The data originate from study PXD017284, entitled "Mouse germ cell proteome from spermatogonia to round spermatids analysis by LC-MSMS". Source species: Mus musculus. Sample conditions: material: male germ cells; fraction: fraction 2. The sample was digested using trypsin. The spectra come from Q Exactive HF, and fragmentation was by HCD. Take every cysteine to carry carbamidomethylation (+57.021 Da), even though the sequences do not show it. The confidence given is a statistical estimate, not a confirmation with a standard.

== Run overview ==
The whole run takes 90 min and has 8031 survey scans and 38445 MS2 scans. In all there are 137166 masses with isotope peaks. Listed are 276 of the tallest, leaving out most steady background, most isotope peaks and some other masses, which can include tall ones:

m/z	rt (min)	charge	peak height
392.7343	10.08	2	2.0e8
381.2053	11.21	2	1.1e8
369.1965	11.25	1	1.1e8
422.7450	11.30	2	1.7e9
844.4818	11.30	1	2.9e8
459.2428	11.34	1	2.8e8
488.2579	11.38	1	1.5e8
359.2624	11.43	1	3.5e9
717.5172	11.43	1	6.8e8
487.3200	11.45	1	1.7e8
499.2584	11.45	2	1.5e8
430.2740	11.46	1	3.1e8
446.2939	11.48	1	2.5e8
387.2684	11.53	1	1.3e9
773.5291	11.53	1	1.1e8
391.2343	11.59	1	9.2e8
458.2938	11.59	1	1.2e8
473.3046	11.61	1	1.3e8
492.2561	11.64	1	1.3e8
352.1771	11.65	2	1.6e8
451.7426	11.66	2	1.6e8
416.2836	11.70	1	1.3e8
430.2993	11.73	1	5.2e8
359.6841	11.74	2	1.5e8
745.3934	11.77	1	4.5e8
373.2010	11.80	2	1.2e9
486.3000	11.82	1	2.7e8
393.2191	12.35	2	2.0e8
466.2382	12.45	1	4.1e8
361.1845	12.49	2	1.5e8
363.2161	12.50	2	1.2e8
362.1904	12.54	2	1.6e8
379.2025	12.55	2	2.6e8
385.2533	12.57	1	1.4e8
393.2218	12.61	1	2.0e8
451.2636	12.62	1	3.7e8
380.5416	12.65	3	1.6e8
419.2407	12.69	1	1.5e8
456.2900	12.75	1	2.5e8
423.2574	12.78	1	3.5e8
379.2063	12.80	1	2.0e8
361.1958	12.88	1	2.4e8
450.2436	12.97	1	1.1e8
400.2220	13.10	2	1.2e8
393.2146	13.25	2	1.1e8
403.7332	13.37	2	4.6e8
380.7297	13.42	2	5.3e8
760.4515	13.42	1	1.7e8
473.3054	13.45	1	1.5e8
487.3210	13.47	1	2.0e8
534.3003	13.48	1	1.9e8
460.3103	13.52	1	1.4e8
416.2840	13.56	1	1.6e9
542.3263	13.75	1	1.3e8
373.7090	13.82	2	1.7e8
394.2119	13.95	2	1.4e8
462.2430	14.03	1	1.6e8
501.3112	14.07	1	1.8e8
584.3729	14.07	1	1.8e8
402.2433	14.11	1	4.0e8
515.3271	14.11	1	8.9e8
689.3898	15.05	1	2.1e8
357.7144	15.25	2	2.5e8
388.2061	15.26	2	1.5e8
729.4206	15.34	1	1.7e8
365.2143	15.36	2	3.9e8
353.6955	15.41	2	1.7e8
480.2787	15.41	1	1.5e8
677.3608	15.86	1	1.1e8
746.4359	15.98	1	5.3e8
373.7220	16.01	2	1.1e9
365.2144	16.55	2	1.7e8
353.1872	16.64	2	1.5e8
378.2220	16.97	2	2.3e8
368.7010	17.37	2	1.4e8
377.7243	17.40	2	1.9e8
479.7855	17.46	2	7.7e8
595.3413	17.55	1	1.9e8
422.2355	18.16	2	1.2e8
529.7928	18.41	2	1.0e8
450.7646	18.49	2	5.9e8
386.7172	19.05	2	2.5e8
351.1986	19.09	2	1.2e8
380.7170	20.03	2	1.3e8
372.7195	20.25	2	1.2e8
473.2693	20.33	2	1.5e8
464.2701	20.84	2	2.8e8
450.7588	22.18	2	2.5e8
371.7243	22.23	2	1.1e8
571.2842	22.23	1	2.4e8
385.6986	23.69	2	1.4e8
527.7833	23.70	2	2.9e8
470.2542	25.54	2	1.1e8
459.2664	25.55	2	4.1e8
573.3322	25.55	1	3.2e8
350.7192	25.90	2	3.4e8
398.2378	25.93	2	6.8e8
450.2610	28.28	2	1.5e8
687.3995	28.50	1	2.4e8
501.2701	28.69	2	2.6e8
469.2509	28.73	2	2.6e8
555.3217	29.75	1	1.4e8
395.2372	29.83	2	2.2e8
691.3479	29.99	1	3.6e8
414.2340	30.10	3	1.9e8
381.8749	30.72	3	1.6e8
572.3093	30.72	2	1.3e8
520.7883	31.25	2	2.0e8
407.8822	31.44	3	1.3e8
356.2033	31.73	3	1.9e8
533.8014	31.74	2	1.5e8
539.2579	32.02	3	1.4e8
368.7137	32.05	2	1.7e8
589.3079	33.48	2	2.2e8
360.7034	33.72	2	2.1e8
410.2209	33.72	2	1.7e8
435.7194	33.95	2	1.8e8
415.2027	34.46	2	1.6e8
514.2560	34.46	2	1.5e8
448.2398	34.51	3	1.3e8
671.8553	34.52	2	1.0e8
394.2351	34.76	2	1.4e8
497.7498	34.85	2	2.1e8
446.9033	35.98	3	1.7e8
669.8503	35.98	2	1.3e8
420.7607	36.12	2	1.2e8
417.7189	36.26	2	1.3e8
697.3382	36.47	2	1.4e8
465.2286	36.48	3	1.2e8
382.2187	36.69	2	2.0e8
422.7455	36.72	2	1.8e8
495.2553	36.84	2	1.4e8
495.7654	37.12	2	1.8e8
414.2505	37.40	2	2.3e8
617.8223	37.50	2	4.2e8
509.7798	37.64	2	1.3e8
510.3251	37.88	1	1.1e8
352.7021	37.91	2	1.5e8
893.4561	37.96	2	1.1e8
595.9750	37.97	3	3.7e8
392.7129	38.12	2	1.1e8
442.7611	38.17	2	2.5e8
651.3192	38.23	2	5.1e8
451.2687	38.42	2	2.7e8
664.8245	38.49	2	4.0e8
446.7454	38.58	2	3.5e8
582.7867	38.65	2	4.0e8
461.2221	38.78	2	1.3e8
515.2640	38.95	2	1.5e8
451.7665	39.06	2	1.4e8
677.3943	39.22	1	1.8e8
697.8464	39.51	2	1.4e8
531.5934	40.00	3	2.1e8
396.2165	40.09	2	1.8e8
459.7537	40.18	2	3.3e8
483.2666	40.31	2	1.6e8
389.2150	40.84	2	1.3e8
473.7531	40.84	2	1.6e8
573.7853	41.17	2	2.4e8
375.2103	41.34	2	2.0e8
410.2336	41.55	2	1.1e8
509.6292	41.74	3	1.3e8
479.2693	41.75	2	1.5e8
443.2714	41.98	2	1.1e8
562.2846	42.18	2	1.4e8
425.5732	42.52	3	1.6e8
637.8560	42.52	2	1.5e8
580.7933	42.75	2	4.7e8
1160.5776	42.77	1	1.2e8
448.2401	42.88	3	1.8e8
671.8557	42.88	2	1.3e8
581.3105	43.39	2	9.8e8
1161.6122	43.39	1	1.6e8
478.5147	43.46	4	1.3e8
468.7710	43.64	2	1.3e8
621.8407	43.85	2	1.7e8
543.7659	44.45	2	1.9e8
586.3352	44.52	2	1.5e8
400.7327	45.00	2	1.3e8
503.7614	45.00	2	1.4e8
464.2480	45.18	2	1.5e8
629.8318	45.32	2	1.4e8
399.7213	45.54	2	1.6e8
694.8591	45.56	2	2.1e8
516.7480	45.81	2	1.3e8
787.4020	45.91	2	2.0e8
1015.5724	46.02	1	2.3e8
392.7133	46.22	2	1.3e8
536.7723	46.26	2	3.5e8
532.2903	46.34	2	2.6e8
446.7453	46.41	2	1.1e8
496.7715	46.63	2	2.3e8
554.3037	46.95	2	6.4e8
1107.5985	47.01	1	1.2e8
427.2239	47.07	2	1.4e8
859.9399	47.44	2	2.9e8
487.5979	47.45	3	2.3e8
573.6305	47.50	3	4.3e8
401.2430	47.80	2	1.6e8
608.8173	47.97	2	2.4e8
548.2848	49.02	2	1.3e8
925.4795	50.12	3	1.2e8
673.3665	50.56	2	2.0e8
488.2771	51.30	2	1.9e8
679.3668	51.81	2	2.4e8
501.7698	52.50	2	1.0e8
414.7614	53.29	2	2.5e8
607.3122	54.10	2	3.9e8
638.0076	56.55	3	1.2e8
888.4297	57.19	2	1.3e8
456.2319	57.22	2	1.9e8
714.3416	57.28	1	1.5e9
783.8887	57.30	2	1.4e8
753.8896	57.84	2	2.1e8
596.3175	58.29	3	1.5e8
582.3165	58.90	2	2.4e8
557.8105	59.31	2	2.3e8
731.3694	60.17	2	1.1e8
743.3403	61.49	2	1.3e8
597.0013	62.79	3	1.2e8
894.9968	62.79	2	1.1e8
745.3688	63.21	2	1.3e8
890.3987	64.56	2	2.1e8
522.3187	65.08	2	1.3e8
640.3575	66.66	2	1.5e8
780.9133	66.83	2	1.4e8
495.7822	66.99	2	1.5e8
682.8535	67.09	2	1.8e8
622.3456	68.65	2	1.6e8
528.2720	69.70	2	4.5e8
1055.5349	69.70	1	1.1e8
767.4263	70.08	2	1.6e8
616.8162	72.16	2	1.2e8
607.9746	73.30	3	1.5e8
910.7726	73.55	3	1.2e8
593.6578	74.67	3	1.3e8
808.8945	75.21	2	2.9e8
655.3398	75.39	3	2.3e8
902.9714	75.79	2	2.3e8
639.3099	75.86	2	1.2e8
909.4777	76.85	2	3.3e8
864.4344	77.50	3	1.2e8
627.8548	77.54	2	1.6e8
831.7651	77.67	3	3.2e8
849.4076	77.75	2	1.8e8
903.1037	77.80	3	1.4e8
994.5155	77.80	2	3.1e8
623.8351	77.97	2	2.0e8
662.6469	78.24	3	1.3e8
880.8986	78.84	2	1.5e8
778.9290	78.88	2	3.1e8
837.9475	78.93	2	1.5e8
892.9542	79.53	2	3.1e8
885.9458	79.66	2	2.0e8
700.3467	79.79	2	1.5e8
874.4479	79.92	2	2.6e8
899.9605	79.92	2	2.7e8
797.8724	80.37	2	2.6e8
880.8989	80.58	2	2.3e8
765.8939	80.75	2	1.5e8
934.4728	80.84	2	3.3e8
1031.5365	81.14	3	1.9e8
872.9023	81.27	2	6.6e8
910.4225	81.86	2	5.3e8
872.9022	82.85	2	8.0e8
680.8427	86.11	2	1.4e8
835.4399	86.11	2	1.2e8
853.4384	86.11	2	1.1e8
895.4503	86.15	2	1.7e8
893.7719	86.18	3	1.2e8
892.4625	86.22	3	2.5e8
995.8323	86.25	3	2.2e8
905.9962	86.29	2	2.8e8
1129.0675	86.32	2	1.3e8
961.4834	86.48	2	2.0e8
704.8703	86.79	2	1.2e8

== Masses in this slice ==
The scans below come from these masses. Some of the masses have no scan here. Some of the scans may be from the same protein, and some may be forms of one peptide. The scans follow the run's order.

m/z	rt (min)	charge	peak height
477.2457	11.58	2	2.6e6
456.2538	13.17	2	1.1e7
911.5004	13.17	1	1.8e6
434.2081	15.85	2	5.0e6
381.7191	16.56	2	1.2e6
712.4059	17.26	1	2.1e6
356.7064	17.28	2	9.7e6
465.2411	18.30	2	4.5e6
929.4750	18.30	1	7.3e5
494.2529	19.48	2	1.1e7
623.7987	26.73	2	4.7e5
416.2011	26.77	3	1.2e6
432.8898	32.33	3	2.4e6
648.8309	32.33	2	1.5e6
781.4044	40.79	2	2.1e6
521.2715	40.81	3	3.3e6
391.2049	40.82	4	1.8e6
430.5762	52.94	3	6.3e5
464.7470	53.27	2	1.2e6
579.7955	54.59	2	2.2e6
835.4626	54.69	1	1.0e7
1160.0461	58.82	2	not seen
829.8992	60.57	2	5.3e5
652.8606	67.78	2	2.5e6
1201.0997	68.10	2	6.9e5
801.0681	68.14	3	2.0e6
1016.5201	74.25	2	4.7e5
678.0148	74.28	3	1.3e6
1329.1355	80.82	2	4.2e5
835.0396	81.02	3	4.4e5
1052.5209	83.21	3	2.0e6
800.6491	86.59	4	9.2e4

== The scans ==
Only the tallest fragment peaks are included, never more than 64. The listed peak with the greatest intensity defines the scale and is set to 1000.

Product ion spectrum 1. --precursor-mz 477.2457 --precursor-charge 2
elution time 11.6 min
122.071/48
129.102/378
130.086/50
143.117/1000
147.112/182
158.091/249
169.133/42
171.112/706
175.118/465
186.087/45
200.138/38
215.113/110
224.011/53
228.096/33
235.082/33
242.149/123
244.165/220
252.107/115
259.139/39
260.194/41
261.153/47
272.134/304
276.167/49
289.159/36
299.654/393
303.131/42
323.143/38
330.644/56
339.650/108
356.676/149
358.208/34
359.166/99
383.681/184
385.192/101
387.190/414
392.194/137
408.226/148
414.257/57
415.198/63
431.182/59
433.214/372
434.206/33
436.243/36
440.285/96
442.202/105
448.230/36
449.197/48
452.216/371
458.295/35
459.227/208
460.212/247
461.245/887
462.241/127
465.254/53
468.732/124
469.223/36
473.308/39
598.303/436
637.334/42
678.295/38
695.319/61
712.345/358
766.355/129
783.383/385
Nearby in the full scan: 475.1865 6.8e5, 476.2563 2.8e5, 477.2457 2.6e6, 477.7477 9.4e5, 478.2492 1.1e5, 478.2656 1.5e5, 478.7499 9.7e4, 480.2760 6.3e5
Proposed peptide: GLANHGQTR, confident
Matched peaks: 143.117 a2, 158.091 y1-17, 171.112 b2, 175.118 y1, 186.087 int(AN), 242.149 b3, 252.107 int(NH), 259.139 y2-17, 276.167 y2, 299.654 y5^2+, 323.143 int(ANH), 356.676 y6^2+, 383.681 y7-17^2+, 392.194 y7^2+, 461.245 y4, 468.732 p-17^2+, 598.303 y5, 695.319 y6-17, 712.345 y6, 766.355 y7-17, 783.383 y7

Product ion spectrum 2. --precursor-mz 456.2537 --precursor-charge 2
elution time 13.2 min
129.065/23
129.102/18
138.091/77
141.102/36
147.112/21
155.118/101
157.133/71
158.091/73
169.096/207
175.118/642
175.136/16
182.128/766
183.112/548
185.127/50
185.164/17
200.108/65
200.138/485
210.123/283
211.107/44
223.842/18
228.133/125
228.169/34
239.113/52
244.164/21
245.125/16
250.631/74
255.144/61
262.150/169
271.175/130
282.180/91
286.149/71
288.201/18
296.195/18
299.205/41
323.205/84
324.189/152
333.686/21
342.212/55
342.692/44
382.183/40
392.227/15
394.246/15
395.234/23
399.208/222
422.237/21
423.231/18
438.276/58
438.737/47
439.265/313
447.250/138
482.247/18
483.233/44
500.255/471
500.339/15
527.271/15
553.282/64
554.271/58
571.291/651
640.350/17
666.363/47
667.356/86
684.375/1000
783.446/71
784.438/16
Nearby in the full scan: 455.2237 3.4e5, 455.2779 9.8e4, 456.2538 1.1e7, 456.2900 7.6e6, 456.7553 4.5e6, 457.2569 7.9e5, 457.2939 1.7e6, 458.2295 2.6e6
Proposed peptide: QVLATHSR, confident
Matched peaks: 157.133 int(LA-28), 158.091 y1-17, 175.118 y1, 185.127 int(LA), 200.138 a2, 210.123 b2-18, 211.107 b2-17, 228.133 b2, 239.113 int(TH), 245.125 y2-17, 250.631 y4^2+, 262.150 y2, 286.149 y5^2+, 323.205 b3-18, 324.189 b3-17, 333.686 y6-18^2+, 342.692 y6^2+, 382.183 y3-17, 392.227 y7^2+, 394.246 b4-18, 399.208 y3, 423.231 int(LATH), 447.250 p-18^2+, 482.247 y4-18, 483.233 y4-17, 500.255 y4, 553.282 y5-18, 554.271 y5-17, 571.291 y5, 666.363 y6-18, 667.356 y6-17, 684.375 y6, 783.446 y7

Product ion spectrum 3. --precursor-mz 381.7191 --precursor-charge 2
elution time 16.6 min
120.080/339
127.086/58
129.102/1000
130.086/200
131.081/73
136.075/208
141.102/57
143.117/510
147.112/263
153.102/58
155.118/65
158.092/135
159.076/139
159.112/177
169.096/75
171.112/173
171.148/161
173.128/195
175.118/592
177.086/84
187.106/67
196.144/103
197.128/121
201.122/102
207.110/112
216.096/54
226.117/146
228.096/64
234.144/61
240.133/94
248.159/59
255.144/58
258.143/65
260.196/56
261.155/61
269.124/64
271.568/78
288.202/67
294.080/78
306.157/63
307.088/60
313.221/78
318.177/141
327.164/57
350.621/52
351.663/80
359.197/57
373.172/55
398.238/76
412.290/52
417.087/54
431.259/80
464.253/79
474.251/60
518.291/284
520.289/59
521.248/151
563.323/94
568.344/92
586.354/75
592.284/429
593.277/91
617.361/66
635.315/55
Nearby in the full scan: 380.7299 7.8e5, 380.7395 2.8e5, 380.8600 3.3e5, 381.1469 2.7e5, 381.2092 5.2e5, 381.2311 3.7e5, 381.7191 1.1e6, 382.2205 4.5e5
Proposed peptide: KLAVSSAS, fairly confident
Matched peaks: 159.076 y2-18, 177.086 y2, 313.221 b3, 412.290 b4, 568.344 b6-18, 586.354 b6

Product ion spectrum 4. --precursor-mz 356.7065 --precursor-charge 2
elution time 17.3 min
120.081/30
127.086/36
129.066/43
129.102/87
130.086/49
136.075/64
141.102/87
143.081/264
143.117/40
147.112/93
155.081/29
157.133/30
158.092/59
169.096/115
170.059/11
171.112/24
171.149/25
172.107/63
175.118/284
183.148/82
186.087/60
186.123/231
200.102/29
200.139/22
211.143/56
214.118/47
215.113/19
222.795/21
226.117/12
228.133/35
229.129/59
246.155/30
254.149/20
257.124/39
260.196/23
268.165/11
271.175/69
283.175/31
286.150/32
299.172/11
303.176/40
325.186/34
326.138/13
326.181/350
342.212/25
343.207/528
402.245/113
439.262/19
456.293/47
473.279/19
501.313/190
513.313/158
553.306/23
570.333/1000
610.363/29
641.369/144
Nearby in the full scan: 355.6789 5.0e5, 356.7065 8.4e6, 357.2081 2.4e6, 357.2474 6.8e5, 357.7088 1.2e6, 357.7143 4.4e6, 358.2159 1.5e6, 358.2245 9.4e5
Proposed peptide: AQGIPAR, fairly confident
Matched peaks: 158.092 y1-17, 172.107 a2, 175.118 y1, 200.102 b2, 229.129 a3, 246.155 y2, 257.124 b3, 268.165 int(GIP), 299.172 int(QGI), 326.181 y3-17, 343.207 y3, 439.262 y4-17, 456.293 y4, 513.313 y5, 641.369 y6

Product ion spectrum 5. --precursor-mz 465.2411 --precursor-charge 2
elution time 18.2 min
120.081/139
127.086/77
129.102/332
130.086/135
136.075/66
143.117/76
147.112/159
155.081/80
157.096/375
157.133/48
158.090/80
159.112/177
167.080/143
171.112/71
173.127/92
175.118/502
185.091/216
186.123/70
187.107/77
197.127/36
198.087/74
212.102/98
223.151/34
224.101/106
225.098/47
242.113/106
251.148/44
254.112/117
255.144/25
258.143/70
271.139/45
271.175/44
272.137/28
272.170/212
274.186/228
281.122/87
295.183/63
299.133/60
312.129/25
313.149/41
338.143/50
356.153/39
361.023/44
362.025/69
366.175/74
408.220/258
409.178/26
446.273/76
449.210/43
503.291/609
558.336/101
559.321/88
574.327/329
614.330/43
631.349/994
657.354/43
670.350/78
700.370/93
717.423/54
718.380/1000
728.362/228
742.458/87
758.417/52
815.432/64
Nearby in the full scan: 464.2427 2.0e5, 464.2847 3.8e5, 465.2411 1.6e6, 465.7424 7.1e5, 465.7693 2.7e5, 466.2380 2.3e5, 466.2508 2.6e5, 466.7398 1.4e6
Proposed peptide: GGPSGAGSALR, confident
Matched peaks: 127.086 int(GP-28), 155.081 int(GP), 157.096 int(PS-28), 158.090 y1-17, 167.080 int(PS-18), 175.118 y1, 185.091 int(PS), 212.102 b3, 224.101 int(GPS-18), 242.113 int(GPS), 271.139 a4, 271.175 y2-17, 281.122 b4-18, 299.133 b4, 313.149 int(PSGA), 338.143 b5-18, 356.153 b5, 408.220 y9^2+, 409.178 b6-18, 446.273 y4, 503.291 y5, 574.327 y6, 631.349 y7, 700.370 y8-18, 718.380 y8, 815.432 y9

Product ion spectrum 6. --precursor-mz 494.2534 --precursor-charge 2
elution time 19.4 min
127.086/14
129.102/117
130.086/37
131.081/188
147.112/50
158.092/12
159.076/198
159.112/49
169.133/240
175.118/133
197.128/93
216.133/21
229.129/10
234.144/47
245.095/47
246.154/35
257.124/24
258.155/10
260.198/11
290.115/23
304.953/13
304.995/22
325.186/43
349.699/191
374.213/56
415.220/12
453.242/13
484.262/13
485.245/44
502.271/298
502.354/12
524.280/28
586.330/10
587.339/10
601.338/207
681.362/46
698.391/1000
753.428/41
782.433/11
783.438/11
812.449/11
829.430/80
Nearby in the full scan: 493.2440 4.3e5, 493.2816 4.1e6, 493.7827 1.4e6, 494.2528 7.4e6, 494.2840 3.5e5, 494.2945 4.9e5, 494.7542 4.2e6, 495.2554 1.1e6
Proposed peptide: SAMPVQQAR, confident
Matched peaks: 131.081 a2, 158.092 y1-17, 159.076 b2, 169.133 int(PV-28), 175.118 y1, 197.128 int(PV), 229.129 y2-17, 246.154 y2, 257.124 int(QQ), 290.115 b3, 325.186 int(PVQ), 349.699 y6^2+, 374.213 y3, 415.220 y7^2+, 453.242 int(PVQQ), 484.262 y4-18, 485.245 p-18^2+, 502.271 y4, 524.280 int(PVQQA), 601.338 y5, 681.362 y6-17, 698.391 y6, 829.430 y7

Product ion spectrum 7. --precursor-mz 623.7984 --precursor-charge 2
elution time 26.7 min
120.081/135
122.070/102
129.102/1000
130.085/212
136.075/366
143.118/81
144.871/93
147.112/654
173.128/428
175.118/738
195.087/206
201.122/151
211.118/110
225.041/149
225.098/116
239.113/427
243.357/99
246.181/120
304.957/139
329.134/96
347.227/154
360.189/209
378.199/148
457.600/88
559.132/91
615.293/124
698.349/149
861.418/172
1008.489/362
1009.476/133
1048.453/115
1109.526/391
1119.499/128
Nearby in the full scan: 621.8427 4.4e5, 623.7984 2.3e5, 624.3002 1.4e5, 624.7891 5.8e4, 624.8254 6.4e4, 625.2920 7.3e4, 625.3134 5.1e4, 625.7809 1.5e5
Proposed peptide: HTFYGIESHR, confident
Matched peaks: 120.081 F immonium, 136.075 Y immonium, 175.118 y1, 211.118 a2, 239.113 b2, 615.293 p-17^2+, 698.349 y6, 861.418 y7, 1008.489 y8, 1109.526 y9

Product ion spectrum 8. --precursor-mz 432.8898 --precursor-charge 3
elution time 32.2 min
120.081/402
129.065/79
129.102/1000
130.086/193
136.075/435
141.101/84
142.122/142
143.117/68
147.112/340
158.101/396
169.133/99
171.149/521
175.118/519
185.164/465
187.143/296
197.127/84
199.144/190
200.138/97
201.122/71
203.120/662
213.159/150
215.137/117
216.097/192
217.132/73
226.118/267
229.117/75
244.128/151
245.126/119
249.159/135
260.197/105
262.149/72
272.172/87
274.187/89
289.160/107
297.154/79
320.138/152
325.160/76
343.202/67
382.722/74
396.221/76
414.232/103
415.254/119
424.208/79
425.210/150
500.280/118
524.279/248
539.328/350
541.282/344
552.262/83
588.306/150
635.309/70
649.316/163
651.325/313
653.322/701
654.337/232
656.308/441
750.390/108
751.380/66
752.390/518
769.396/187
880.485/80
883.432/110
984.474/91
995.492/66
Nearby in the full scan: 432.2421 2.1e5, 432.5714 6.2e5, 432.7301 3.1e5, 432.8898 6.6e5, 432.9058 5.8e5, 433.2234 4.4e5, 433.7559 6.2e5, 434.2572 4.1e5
Proposed peptide: MVADKVEVYSR, confident
Matched peaks: 136.075 Y immonium, 175.118 y1, 203.120 a2, 245.126 y2-17, 262.149 y2, 414.232 int(VADK), 425.210 y3, 524.279 y4, 635.309 y5-18, 653.322 y5, 752.390 y6, 880.485 y7

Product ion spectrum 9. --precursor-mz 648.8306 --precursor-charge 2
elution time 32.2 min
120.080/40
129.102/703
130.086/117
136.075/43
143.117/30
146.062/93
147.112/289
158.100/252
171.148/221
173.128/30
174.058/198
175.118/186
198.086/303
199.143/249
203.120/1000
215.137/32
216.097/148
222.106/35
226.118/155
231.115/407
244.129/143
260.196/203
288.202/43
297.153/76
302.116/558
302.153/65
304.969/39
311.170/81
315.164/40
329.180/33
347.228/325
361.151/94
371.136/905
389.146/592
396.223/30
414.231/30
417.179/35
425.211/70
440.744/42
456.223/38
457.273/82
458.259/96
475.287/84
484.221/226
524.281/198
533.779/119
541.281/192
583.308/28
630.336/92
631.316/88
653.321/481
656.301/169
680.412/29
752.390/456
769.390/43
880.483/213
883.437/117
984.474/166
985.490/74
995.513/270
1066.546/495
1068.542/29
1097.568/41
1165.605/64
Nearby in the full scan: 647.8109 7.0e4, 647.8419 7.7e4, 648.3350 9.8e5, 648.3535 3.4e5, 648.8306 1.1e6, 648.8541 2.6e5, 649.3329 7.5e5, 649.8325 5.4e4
The same neutral mass as scan 8, at another charge and at about the same time. Recurring here: that scan's y1, y3, y4, y5, y6 and y7.
Proposed peptide: MVADKVEVYSR, confident
Matched peaks: 136.075 Y immonium, 175.118 y1, 203.120 a2, 231.115 b2, 302.153 b3, 315.164 int(ADK), 414.231 int(VADK), 417.179 b4, 425.211 y3, 440.744 y7^2+, 524.281 y4, 533.779 y9^2+, 583.308 y10^2+, 653.321 y5, 752.390 y6, 880.483 y7, 995.513 y8, 1066.546 y9, 1165.605 y10

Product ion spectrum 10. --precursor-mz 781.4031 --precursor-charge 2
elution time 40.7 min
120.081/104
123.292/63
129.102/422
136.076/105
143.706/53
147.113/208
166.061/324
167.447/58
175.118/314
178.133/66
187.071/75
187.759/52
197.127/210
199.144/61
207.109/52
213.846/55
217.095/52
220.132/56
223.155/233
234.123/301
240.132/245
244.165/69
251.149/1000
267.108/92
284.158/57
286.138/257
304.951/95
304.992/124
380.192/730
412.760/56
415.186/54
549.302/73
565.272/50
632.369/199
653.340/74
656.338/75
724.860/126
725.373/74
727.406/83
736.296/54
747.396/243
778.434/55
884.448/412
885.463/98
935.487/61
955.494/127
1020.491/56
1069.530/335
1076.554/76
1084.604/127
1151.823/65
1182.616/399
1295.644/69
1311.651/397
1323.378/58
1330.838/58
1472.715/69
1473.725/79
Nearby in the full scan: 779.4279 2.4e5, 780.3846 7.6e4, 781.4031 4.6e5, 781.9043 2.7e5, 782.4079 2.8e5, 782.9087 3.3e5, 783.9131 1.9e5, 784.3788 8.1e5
Proposed peptide: LHELNAHDLSSVAR, confident
Matched peaks: 175.118 y1, 223.155 a2, 251.149 b2, 267.108 int(HE), 380.192 b3, 632.369 y6, 656.338 y12^2+, 724.860 y13^2+, 747.396 y7, 884.448 y8, 955.494 y9, 1069.530 y10, 1182.616 y11, 1311.651 y12

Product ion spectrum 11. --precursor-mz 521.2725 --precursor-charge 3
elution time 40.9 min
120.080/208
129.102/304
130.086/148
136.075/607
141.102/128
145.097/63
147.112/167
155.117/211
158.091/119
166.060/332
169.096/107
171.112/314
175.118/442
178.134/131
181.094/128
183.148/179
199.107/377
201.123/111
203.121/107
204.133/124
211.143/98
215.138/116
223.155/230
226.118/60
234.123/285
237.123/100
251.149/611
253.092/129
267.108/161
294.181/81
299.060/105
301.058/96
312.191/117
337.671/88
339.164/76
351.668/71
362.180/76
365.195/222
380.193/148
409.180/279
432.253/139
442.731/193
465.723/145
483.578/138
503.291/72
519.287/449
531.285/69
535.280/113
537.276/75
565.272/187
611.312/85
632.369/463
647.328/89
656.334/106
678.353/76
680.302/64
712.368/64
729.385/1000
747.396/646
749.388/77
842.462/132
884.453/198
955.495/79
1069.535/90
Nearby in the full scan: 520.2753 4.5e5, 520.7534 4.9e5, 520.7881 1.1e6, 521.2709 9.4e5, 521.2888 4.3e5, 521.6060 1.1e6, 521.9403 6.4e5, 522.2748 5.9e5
The same neutral mass as scan 10, in a different charge state and at about the same time. Shared peaks include that scan's b3, y1, y6, y7, y8, y9, y10 and y12^2+.
Proposed peptide: LHELNAHDLSSVAR, confident
Matched peaks: 158.091 y1-17, 171.112 int(VA), 175.118 y1, 201.123 int(LS), 223.155 a2, 251.149 b2, 253.092 int(HD), 267.108 int(HE), 362.180 b3-18, 365.195 y7-18^2+, 380.193 b3, 432.253 y4, 442.731 y8^2+, 465.723 b8^2+, 483.578 y13^3+, 519.287 y5, 632.369 y6, 647.328 y12-18^2+, 656.334 y12^2+, 678.353 b6, 729.385 y7-18, 747.396 y7, 884.453 y8, 955.495 y9, 1069.535 y10

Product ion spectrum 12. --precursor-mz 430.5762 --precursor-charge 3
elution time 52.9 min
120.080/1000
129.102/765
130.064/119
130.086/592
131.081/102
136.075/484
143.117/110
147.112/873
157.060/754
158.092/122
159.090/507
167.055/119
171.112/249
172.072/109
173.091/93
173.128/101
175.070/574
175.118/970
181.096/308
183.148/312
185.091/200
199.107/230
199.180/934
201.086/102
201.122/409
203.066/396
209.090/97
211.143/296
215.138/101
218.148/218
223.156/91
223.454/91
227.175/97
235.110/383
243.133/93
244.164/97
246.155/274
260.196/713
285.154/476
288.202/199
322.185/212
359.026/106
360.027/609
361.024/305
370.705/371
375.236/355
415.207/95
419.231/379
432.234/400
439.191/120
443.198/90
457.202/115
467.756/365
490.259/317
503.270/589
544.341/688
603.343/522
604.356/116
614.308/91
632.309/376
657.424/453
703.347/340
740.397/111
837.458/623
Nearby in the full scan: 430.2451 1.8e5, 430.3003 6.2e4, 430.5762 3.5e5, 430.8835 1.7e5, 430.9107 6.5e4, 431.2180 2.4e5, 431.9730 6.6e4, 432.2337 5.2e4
Proposed peptide: LIEPPHIDSLR, confident
Matched peaks: 158.092 y1-17, 175.118 y1, 199.180 a2, 227.175 b2, 288.202 y2, 370.705 y6^2+, 375.236 y3, 419.231 y7^2+, 467.756 y8^2+, 490.259 y4, 603.343 y5, 740.397 y6, 837.458 y7

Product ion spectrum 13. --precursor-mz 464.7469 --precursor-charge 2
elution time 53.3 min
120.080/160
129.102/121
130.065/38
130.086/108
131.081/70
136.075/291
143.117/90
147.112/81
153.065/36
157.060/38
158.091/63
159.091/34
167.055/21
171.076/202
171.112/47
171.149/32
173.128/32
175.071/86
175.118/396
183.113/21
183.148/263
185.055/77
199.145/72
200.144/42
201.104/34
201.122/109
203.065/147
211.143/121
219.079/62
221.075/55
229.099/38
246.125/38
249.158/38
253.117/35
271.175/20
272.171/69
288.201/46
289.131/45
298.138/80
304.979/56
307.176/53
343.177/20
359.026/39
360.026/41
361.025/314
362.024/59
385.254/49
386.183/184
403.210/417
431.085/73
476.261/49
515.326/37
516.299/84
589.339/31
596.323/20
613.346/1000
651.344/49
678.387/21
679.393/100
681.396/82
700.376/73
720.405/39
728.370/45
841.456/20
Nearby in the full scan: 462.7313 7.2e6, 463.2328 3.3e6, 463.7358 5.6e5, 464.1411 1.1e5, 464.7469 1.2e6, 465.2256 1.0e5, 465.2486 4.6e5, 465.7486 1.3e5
Proposed peptide: DSLPLPMR, confident
Matched peaks: 158.091 y1-17, 173.128 int(SL-28), 175.071 a2, 175.118 y1, 183.113 int(SL-18), 183.148 int(LP-28), 185.055 b2-18, 201.104 int(PM-28), 201.122 int(SL), 203.065 b2, 211.143 int(LP), 229.099 int(PM), 289.131 y2-17, 298.138 b3-18, 307.176 y5^2+, 386.183 y3-17, 403.210 y3, 596.323 y5-17, 613.346 y5

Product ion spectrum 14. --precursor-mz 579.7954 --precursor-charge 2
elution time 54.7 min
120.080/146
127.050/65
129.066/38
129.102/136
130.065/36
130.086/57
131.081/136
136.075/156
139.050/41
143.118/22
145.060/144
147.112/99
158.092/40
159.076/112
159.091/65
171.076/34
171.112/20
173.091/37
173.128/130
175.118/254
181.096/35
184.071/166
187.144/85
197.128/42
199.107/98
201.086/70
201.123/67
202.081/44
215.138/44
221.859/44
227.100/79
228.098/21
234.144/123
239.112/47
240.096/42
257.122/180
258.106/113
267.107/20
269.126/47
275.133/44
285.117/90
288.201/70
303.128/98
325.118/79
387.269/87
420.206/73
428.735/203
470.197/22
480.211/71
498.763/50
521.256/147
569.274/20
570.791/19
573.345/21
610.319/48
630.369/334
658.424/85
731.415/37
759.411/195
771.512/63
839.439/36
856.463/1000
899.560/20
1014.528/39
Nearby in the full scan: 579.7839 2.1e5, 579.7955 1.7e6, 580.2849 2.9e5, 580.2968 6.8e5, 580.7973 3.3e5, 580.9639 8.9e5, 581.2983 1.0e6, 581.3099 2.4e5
Proposed peptide: GSGTPEGWVLR, confident
Matched peaks: 127.050 b2-18, 131.081 int(GT-28), 145.060 b2, 158.092 y1-17, 159.076 int(GT), 159.091 W immonium, 171.112 int(TP-28), 175.118 y1, 181.096 int(TP-18), 184.071 b3-18, 199.107 int(TP), 202.081 b3, 227.100 int(PE), 275.133 a4, 285.117 b4-18, 288.201 y2, 303.128 b4, 387.269 y3, 428.735 y7^2+, 470.197 int(PEGW), 498.763 y9-18^2+, 570.791 p-18^2+, 573.345 y4, 630.369 y5, 759.411 y6, 839.439 y7-17, 856.463 y7, 1014.528 y9

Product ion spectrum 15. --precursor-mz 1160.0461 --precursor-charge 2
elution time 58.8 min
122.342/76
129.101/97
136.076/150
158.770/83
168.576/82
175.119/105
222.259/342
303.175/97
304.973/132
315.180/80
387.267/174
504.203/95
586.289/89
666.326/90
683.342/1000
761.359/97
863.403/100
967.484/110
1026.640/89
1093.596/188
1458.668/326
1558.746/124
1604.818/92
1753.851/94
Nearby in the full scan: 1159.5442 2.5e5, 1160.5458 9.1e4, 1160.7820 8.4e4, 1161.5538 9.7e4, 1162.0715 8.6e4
Proposed peptide: KEMSADVVCMSLANVPPGEQR picked at isotope +1, fairly confident
Matched peaks: 175.119 y1, 303.175 y2, 586.289 y5, 683.342 y6, 967.484 y9, 1458.668 y13

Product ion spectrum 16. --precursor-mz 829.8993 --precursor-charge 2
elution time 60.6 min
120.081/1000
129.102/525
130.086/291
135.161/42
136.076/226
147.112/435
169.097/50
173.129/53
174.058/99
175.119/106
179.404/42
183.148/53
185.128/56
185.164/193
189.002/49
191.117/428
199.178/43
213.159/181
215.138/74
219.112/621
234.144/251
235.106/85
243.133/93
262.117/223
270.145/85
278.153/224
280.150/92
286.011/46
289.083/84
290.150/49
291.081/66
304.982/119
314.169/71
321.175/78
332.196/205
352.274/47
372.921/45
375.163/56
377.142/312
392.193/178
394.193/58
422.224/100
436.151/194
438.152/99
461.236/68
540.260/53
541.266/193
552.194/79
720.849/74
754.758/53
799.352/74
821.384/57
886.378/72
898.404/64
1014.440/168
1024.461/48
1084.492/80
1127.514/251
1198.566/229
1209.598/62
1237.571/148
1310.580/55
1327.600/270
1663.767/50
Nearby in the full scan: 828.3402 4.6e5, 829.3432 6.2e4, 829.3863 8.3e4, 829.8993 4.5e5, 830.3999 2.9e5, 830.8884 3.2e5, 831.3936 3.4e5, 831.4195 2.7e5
Proposed peptide: AFLEALQNQAETSSK and a sodium ion in place of a proton (+21.982 Da), position not fixed by the fragments, fairly confident
Matched peaks: 120.081 F immonium, 129.102 y1-18, 130.086 y1-17, 147.112 y1, 185.128 int(AL), 191.117 a2, 215.138 int(LE-28), 219.112 b2, 234.144 y2, 243.133 int(LE), 314.169 int(LEA), 321.175 y3, 332.196 b3, 422.224 y4, 461.236 b4, 720.849 y13^2+, 821.384 p-17^2+, 886.378 y8, 1014.440 y9, 1127.514 y10, 1198.566 y11, 1237.571 b11, 1310.580 y12-17, 1327.600 y12

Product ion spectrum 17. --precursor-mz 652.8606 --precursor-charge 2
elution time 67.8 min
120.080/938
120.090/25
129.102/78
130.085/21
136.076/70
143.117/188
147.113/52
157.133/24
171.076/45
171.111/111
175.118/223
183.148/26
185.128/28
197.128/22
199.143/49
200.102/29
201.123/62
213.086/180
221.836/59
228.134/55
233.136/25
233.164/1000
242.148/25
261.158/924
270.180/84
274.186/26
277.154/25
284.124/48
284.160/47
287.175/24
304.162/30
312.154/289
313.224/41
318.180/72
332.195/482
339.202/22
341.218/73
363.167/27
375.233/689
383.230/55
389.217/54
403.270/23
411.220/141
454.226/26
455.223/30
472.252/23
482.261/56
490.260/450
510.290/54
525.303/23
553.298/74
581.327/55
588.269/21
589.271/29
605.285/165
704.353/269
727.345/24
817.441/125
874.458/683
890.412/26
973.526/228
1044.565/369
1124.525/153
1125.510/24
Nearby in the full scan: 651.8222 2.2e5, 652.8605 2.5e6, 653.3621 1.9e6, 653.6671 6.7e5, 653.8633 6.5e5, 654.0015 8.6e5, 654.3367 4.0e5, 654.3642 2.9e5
Proposed peptide: FLAVGLVDN(deam)TVR, confident
Matched peaks: 120.080 F immonium, 143.117 int(AV-28), 157.133 int(LA-28), 171.111 int(AV), 175.118 y1, 185.128 int(LA), 201.123 int(TV), 228.134 int(AVG), 233.164 a2, 261.158 b2, 270.180 int(VGL), 274.186 y2, 332.195 b3, 341.218 int(LAVG), 375.233 y3, 472.252 y4-18, 490.260 y4, 605.285 y5, 704.353 y6, 817.441 y7, 874.458 y8, 973.526 y9, 1044.565 y10

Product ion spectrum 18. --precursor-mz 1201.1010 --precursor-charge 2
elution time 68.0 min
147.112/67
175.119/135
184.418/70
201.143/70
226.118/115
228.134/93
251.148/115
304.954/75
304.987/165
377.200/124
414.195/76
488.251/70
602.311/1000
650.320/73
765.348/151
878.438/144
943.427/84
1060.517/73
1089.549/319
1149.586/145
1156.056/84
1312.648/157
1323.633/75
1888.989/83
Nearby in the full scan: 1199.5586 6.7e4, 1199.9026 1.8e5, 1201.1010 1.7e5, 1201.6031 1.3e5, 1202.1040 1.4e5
Proposed peptide: NLDAVHDITVAYPYNIPQTEK, confident
Matched peaks: 147.112 y1, 226.118 int(PQ), 228.134 b2, 377.200 y3, 414.195 b4, 488.251 int(PYNI), 602.311 y5, 650.320 b6, 765.348 b7, 878.438 b8, 1089.549 y9, 1149.586 b11, 1312.648 b12

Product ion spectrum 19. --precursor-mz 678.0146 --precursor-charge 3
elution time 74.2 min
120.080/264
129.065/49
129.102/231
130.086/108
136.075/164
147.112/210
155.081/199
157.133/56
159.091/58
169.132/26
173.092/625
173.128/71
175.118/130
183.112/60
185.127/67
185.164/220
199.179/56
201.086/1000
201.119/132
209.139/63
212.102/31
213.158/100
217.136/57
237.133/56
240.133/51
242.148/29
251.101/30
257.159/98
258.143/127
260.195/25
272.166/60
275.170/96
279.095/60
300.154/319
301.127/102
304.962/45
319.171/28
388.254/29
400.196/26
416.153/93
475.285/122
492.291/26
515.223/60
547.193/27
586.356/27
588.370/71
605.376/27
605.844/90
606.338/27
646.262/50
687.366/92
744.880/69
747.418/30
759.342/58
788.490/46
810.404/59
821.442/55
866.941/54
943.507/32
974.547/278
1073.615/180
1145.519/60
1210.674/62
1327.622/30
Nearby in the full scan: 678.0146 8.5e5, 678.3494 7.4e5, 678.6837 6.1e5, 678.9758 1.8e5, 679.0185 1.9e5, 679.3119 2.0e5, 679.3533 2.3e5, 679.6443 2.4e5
Proposed peptide: AEVIMN(deam)YHVGETVLSLQK, confident
Matched peaks: 129.102 y1-18, 130.086 y1-17, 136.075 Y immonium, 147.112 y1, 173.092 a2, 185.164 int(VI-28), 201.086 b2, 209.139 int(HV-28), 213.158 int(VI), 237.133 int(HV), 242.148 int(LQ), 251.101 int(N(deam)Y-28), 257.159 y2-18, 258.143 y2-17, 275.170 y2, 279.095 int(N(deam)Y), 300.154 b3, 301.127 int(YH), 388.254 y3, 400.196 int(YHV), 416.153 int(N(deam)YH), 475.285 y4, 515.223 int(N(deam)YHV), 547.193 int(MN(deam)YH), 588.370 y5, 605.844 y11^2+, 687.366 y12^2+, 744.880 y13^2+, 788.490 y7, 810.404 y14^2+, 866.941 y15^2+, 974.547 y9, 1073.615 y10, 1210.674 y11

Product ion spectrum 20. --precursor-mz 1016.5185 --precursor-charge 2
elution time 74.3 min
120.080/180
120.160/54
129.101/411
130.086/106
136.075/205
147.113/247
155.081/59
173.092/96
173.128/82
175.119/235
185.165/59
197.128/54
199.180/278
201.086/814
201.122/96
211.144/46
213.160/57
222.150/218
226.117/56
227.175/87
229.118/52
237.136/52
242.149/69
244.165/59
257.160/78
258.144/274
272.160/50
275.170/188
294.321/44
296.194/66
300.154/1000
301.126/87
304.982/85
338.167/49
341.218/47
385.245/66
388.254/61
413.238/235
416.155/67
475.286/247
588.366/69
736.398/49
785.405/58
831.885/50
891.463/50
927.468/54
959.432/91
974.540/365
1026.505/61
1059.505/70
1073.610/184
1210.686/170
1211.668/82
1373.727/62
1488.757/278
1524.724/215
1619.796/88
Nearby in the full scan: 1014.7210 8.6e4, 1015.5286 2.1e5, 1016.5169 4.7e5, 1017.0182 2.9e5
The same neutral mass as scan 19, in a different charge state and at about the same time. Recurring here: that scan's y1, y2, y3, y4, y5, y9, y10 and y11.
Proposed peptide: AEVIMN(deam)YHVGETVLSLQK, confident
Matched peaks: 129.101 y1-18, 130.086 y1-17, 136.075 Y immonium, 147.113 y1, 173.092 a2, 173.128 int(TV-28), 185.165 int(VI-28), 201.086 b2, 201.122 int(TV), 213.160 int(VI), 229.118 int(EV), 237.136 int(HV), 242.149 int(LQ), 257.160 y2-18, 258.144 y2-17, 272.160 a3, 275.170 y2, 300.154 b3, 301.126 int(YH), 385.245 a4, 388.254 y3, 413.238 b4, 416.155 int(N(deam)YH), 475.286 y4, 588.366 y5, 959.432 b8, 974.540 y9, 1073.610 y10, 1210.686 y11, 1373.727 y12, 1488.757 y13, 1619.796 y14

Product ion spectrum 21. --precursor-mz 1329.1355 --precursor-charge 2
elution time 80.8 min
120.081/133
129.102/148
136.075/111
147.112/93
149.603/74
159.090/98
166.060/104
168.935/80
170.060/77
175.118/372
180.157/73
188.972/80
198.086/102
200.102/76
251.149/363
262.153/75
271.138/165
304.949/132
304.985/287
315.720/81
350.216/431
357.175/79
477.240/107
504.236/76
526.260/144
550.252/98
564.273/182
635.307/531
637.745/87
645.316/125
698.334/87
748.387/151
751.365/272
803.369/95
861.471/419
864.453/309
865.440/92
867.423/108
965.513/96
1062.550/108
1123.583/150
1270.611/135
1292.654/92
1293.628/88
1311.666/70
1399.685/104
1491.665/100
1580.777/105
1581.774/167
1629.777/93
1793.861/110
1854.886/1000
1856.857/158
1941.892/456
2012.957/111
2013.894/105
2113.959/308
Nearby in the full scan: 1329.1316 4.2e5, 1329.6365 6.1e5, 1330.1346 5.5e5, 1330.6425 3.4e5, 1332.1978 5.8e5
Proposed peptide: AAQSSVTASPQTEEFFDLIASSQSR, confident
Matched peaks: 120.081 F immonium, 175.118 y1, 200.102 int(AQ), 262.153 y2, 271.138 b3, 357.175 int(TASP), 477.240 y4, 526.260 b6-18, 564.273 y5, 635.307 y6, 645.316 b7, 698.334 b8-18, 748.387 y7, 861.471 y8, 1123.583 y10, 1293.628 y24^2+, 1399.685 y12, 1629.777 y14, 1854.886 y16, 1941.892 y17, 2012.957 y18

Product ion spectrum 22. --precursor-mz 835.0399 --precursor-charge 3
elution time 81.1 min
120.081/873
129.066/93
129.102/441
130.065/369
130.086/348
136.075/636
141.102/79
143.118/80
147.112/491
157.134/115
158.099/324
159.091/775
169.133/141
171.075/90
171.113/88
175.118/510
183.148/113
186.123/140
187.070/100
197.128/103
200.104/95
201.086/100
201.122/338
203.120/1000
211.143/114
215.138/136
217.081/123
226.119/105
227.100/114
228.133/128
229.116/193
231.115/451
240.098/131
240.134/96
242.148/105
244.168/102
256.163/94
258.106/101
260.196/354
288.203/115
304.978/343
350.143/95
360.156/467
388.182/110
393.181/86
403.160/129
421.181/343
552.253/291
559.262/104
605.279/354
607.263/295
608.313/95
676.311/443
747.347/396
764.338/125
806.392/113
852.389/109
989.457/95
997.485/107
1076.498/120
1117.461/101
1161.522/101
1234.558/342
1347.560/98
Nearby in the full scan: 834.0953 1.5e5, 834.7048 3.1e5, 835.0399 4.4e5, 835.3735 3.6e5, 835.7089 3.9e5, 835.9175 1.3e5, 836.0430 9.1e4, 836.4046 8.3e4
Proposed peptide: MVEYLTDWVMGTSNQAADDDIK picked at isotope +1, confident
Matched peaks: 129.102 y1-18, 130.086 y1-17, 136.075 Y immonium, 147.112 y1, 159.091 W immonium, 187.070 int(AD), 197.128 int(LT-18), 200.104 int(QA), 201.122 int(VE-28), 203.120 a2, 215.138 int(LT), 217.081 int(TD), 229.116 int(VE), 231.115 b2, 258.106 int(AAD), 260.196 y2, 360.156 b3, 403.160 int(TDW), 605.279 y5, 676.311 y6, 747.347 y7, 852.389 b7, 989.457 y9, 1076.498 y10, 1234.558 y12, 1347.560 y13-18

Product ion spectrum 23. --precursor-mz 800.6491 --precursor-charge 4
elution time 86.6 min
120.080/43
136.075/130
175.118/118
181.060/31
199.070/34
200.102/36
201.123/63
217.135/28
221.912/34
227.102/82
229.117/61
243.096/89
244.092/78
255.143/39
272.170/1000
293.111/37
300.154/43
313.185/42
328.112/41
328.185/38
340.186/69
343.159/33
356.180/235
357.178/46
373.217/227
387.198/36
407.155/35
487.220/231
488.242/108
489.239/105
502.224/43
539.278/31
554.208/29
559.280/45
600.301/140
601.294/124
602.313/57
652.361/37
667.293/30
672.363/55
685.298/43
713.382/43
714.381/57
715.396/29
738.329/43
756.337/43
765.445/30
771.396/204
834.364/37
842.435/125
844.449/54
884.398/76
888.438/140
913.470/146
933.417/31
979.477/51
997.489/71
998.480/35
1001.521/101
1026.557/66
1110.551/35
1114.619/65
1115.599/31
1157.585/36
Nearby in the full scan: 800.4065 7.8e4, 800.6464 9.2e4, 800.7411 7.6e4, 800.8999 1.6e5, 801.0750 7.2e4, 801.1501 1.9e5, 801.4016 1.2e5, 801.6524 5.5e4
Proposed peptide: ESEPELAQLLVDQIYENAMIAAGLVDDPR, confident
Matched peaks: 136.075 Y immonium, 175.118 y1, 199.070 b2-18, 200.102 int(AQ), 227.102 int(EP), 244.092 int(DQ), 255.143 y2-17, 272.170 y2, 293.111 int(YE), 313.185 int(LAQ), 328.112 b3-18, 328.185 int(LVD), 340.186 int(PEL), 343.159 int(VDQ), 357.178 int(DQI), 387.198 y3, 407.155 int(YEN), 502.224 y4, 539.278 int(PELAQ), 554.208 b5-18, 601.294 y5, 652.361 int(PELAQL), 667.293 b6-18, 685.298 b6, 714.381 y6, 738.329 b7-18, 756.337 b7, 771.396 y7, 842.435 y8, 884.398 b8, 913.470 y9, 979.477 b9-18, 997.489 b9, 1026.557 y10, 1110.551 b10, 1157.585 y11

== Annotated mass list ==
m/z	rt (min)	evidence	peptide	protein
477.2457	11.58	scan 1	GLANHGQTR	Mta1
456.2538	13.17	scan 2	QVLATHSR	Pmpca
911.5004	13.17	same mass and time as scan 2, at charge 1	QVLATHSR	Pmpca
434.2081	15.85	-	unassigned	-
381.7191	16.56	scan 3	KLAVSSAS	Sec23b
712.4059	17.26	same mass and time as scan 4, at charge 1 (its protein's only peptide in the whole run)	AQGIPAR	Cfdp1 (rests on one peptide)
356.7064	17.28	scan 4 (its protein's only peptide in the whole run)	AQGIPAR	Cfdp1 (rests on one peptide)
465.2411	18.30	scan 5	GGPSGAGSALR	Ezhip
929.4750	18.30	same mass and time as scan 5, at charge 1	GGPSGAGSALR	Ezhip
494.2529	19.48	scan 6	SAMPVQQAR	Sec23b
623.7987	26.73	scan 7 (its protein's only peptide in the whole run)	HTFYGIESHR	Tyw1 (rests on one peptide)
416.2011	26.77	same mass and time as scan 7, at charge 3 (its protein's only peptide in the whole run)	HTFYGIESHR	Tyw1 (rests on one peptide)
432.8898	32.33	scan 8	MVADKVEVYSR	Trap1
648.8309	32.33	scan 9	MVADKVEVYSR	Trap1
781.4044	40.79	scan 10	LHELNAHDLSSVAR	Dhx40
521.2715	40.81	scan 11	LHELNAHDLSSVAR	Dhx40
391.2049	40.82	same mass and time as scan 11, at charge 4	LHELNAHDLSSVAR	Dhx40
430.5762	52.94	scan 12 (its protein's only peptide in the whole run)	LIEPPHIDSLR	Dhx57 (rests on one peptide)
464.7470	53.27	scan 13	DSLPLPMR	Gpsm1
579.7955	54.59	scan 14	GSGTPEGWVLR	Ezhip
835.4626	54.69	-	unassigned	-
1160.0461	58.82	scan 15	KEMSADVVCMSLANVPPGEQR picked at isotope +1	Sf3b3
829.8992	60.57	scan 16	AFLEALQNQAETSSK with a sodium ion in place of a proton (+21.982 Da) (unlocalised)	Trap1
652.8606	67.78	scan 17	FLAVGLVDN(deam)TVR	Sf3b3
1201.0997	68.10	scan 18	NLDAVHDITVAYPYNIPQTEK	Lclat1
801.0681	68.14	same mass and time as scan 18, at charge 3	NLDAVHDITVAYPYNIPQTEK	Lclat1
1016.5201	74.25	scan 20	AEVIMN(deam)YHVGETVLSLQK	Sf3b3
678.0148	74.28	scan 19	AEVIMN(deam)YHVGETVLSLQK	Sf3b3
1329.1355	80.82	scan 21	AAQSSVTASPQTEEFFDLIASSQSR	Gpsm1
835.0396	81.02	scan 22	MVEYLTDWVMGTSNQAADDDIK picked at isotope +1	Nf1
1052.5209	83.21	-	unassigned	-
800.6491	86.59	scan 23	ESEPELAQLLVDQIYENAMIAAGLVDDPR	Trap1

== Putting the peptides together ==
- Scans 3 and 6: 2 peptides of Protein transport protein Sec23B (Sec23b, Q9D662). These scans cover residues 209-217 and 760-767 of its 767 residues.
- Scans 5 and 14: 2 peptides of EZH inhibitory protein (Ezhip, B1B0V2). These scans cover residues 34-44 and 253-263 of its 589 residues.
- Scans 8, 9, 16 and 23: 3 peptides of Heat shock protein 75 kDa, mitochondrial (Trap1, Q9CQN1). These scans cover residues 184-198, 212-222 and 661-689 of its 706 residues.
- Scans 13 and 21: 2 peptides of G-protein-signaling modulator 1 (Gpsm1, Q6IR34). These scans cover residues 441-448 and 535-559 of its 673 residues.
- Scans 15, 17, 19 and 20: 3 peptides of Splicing factor 3B subunit 3 (Sf3b3, Q921M3). These scans cover residues 581-601, 604-615 and 1089-1106 of its 1217 residues.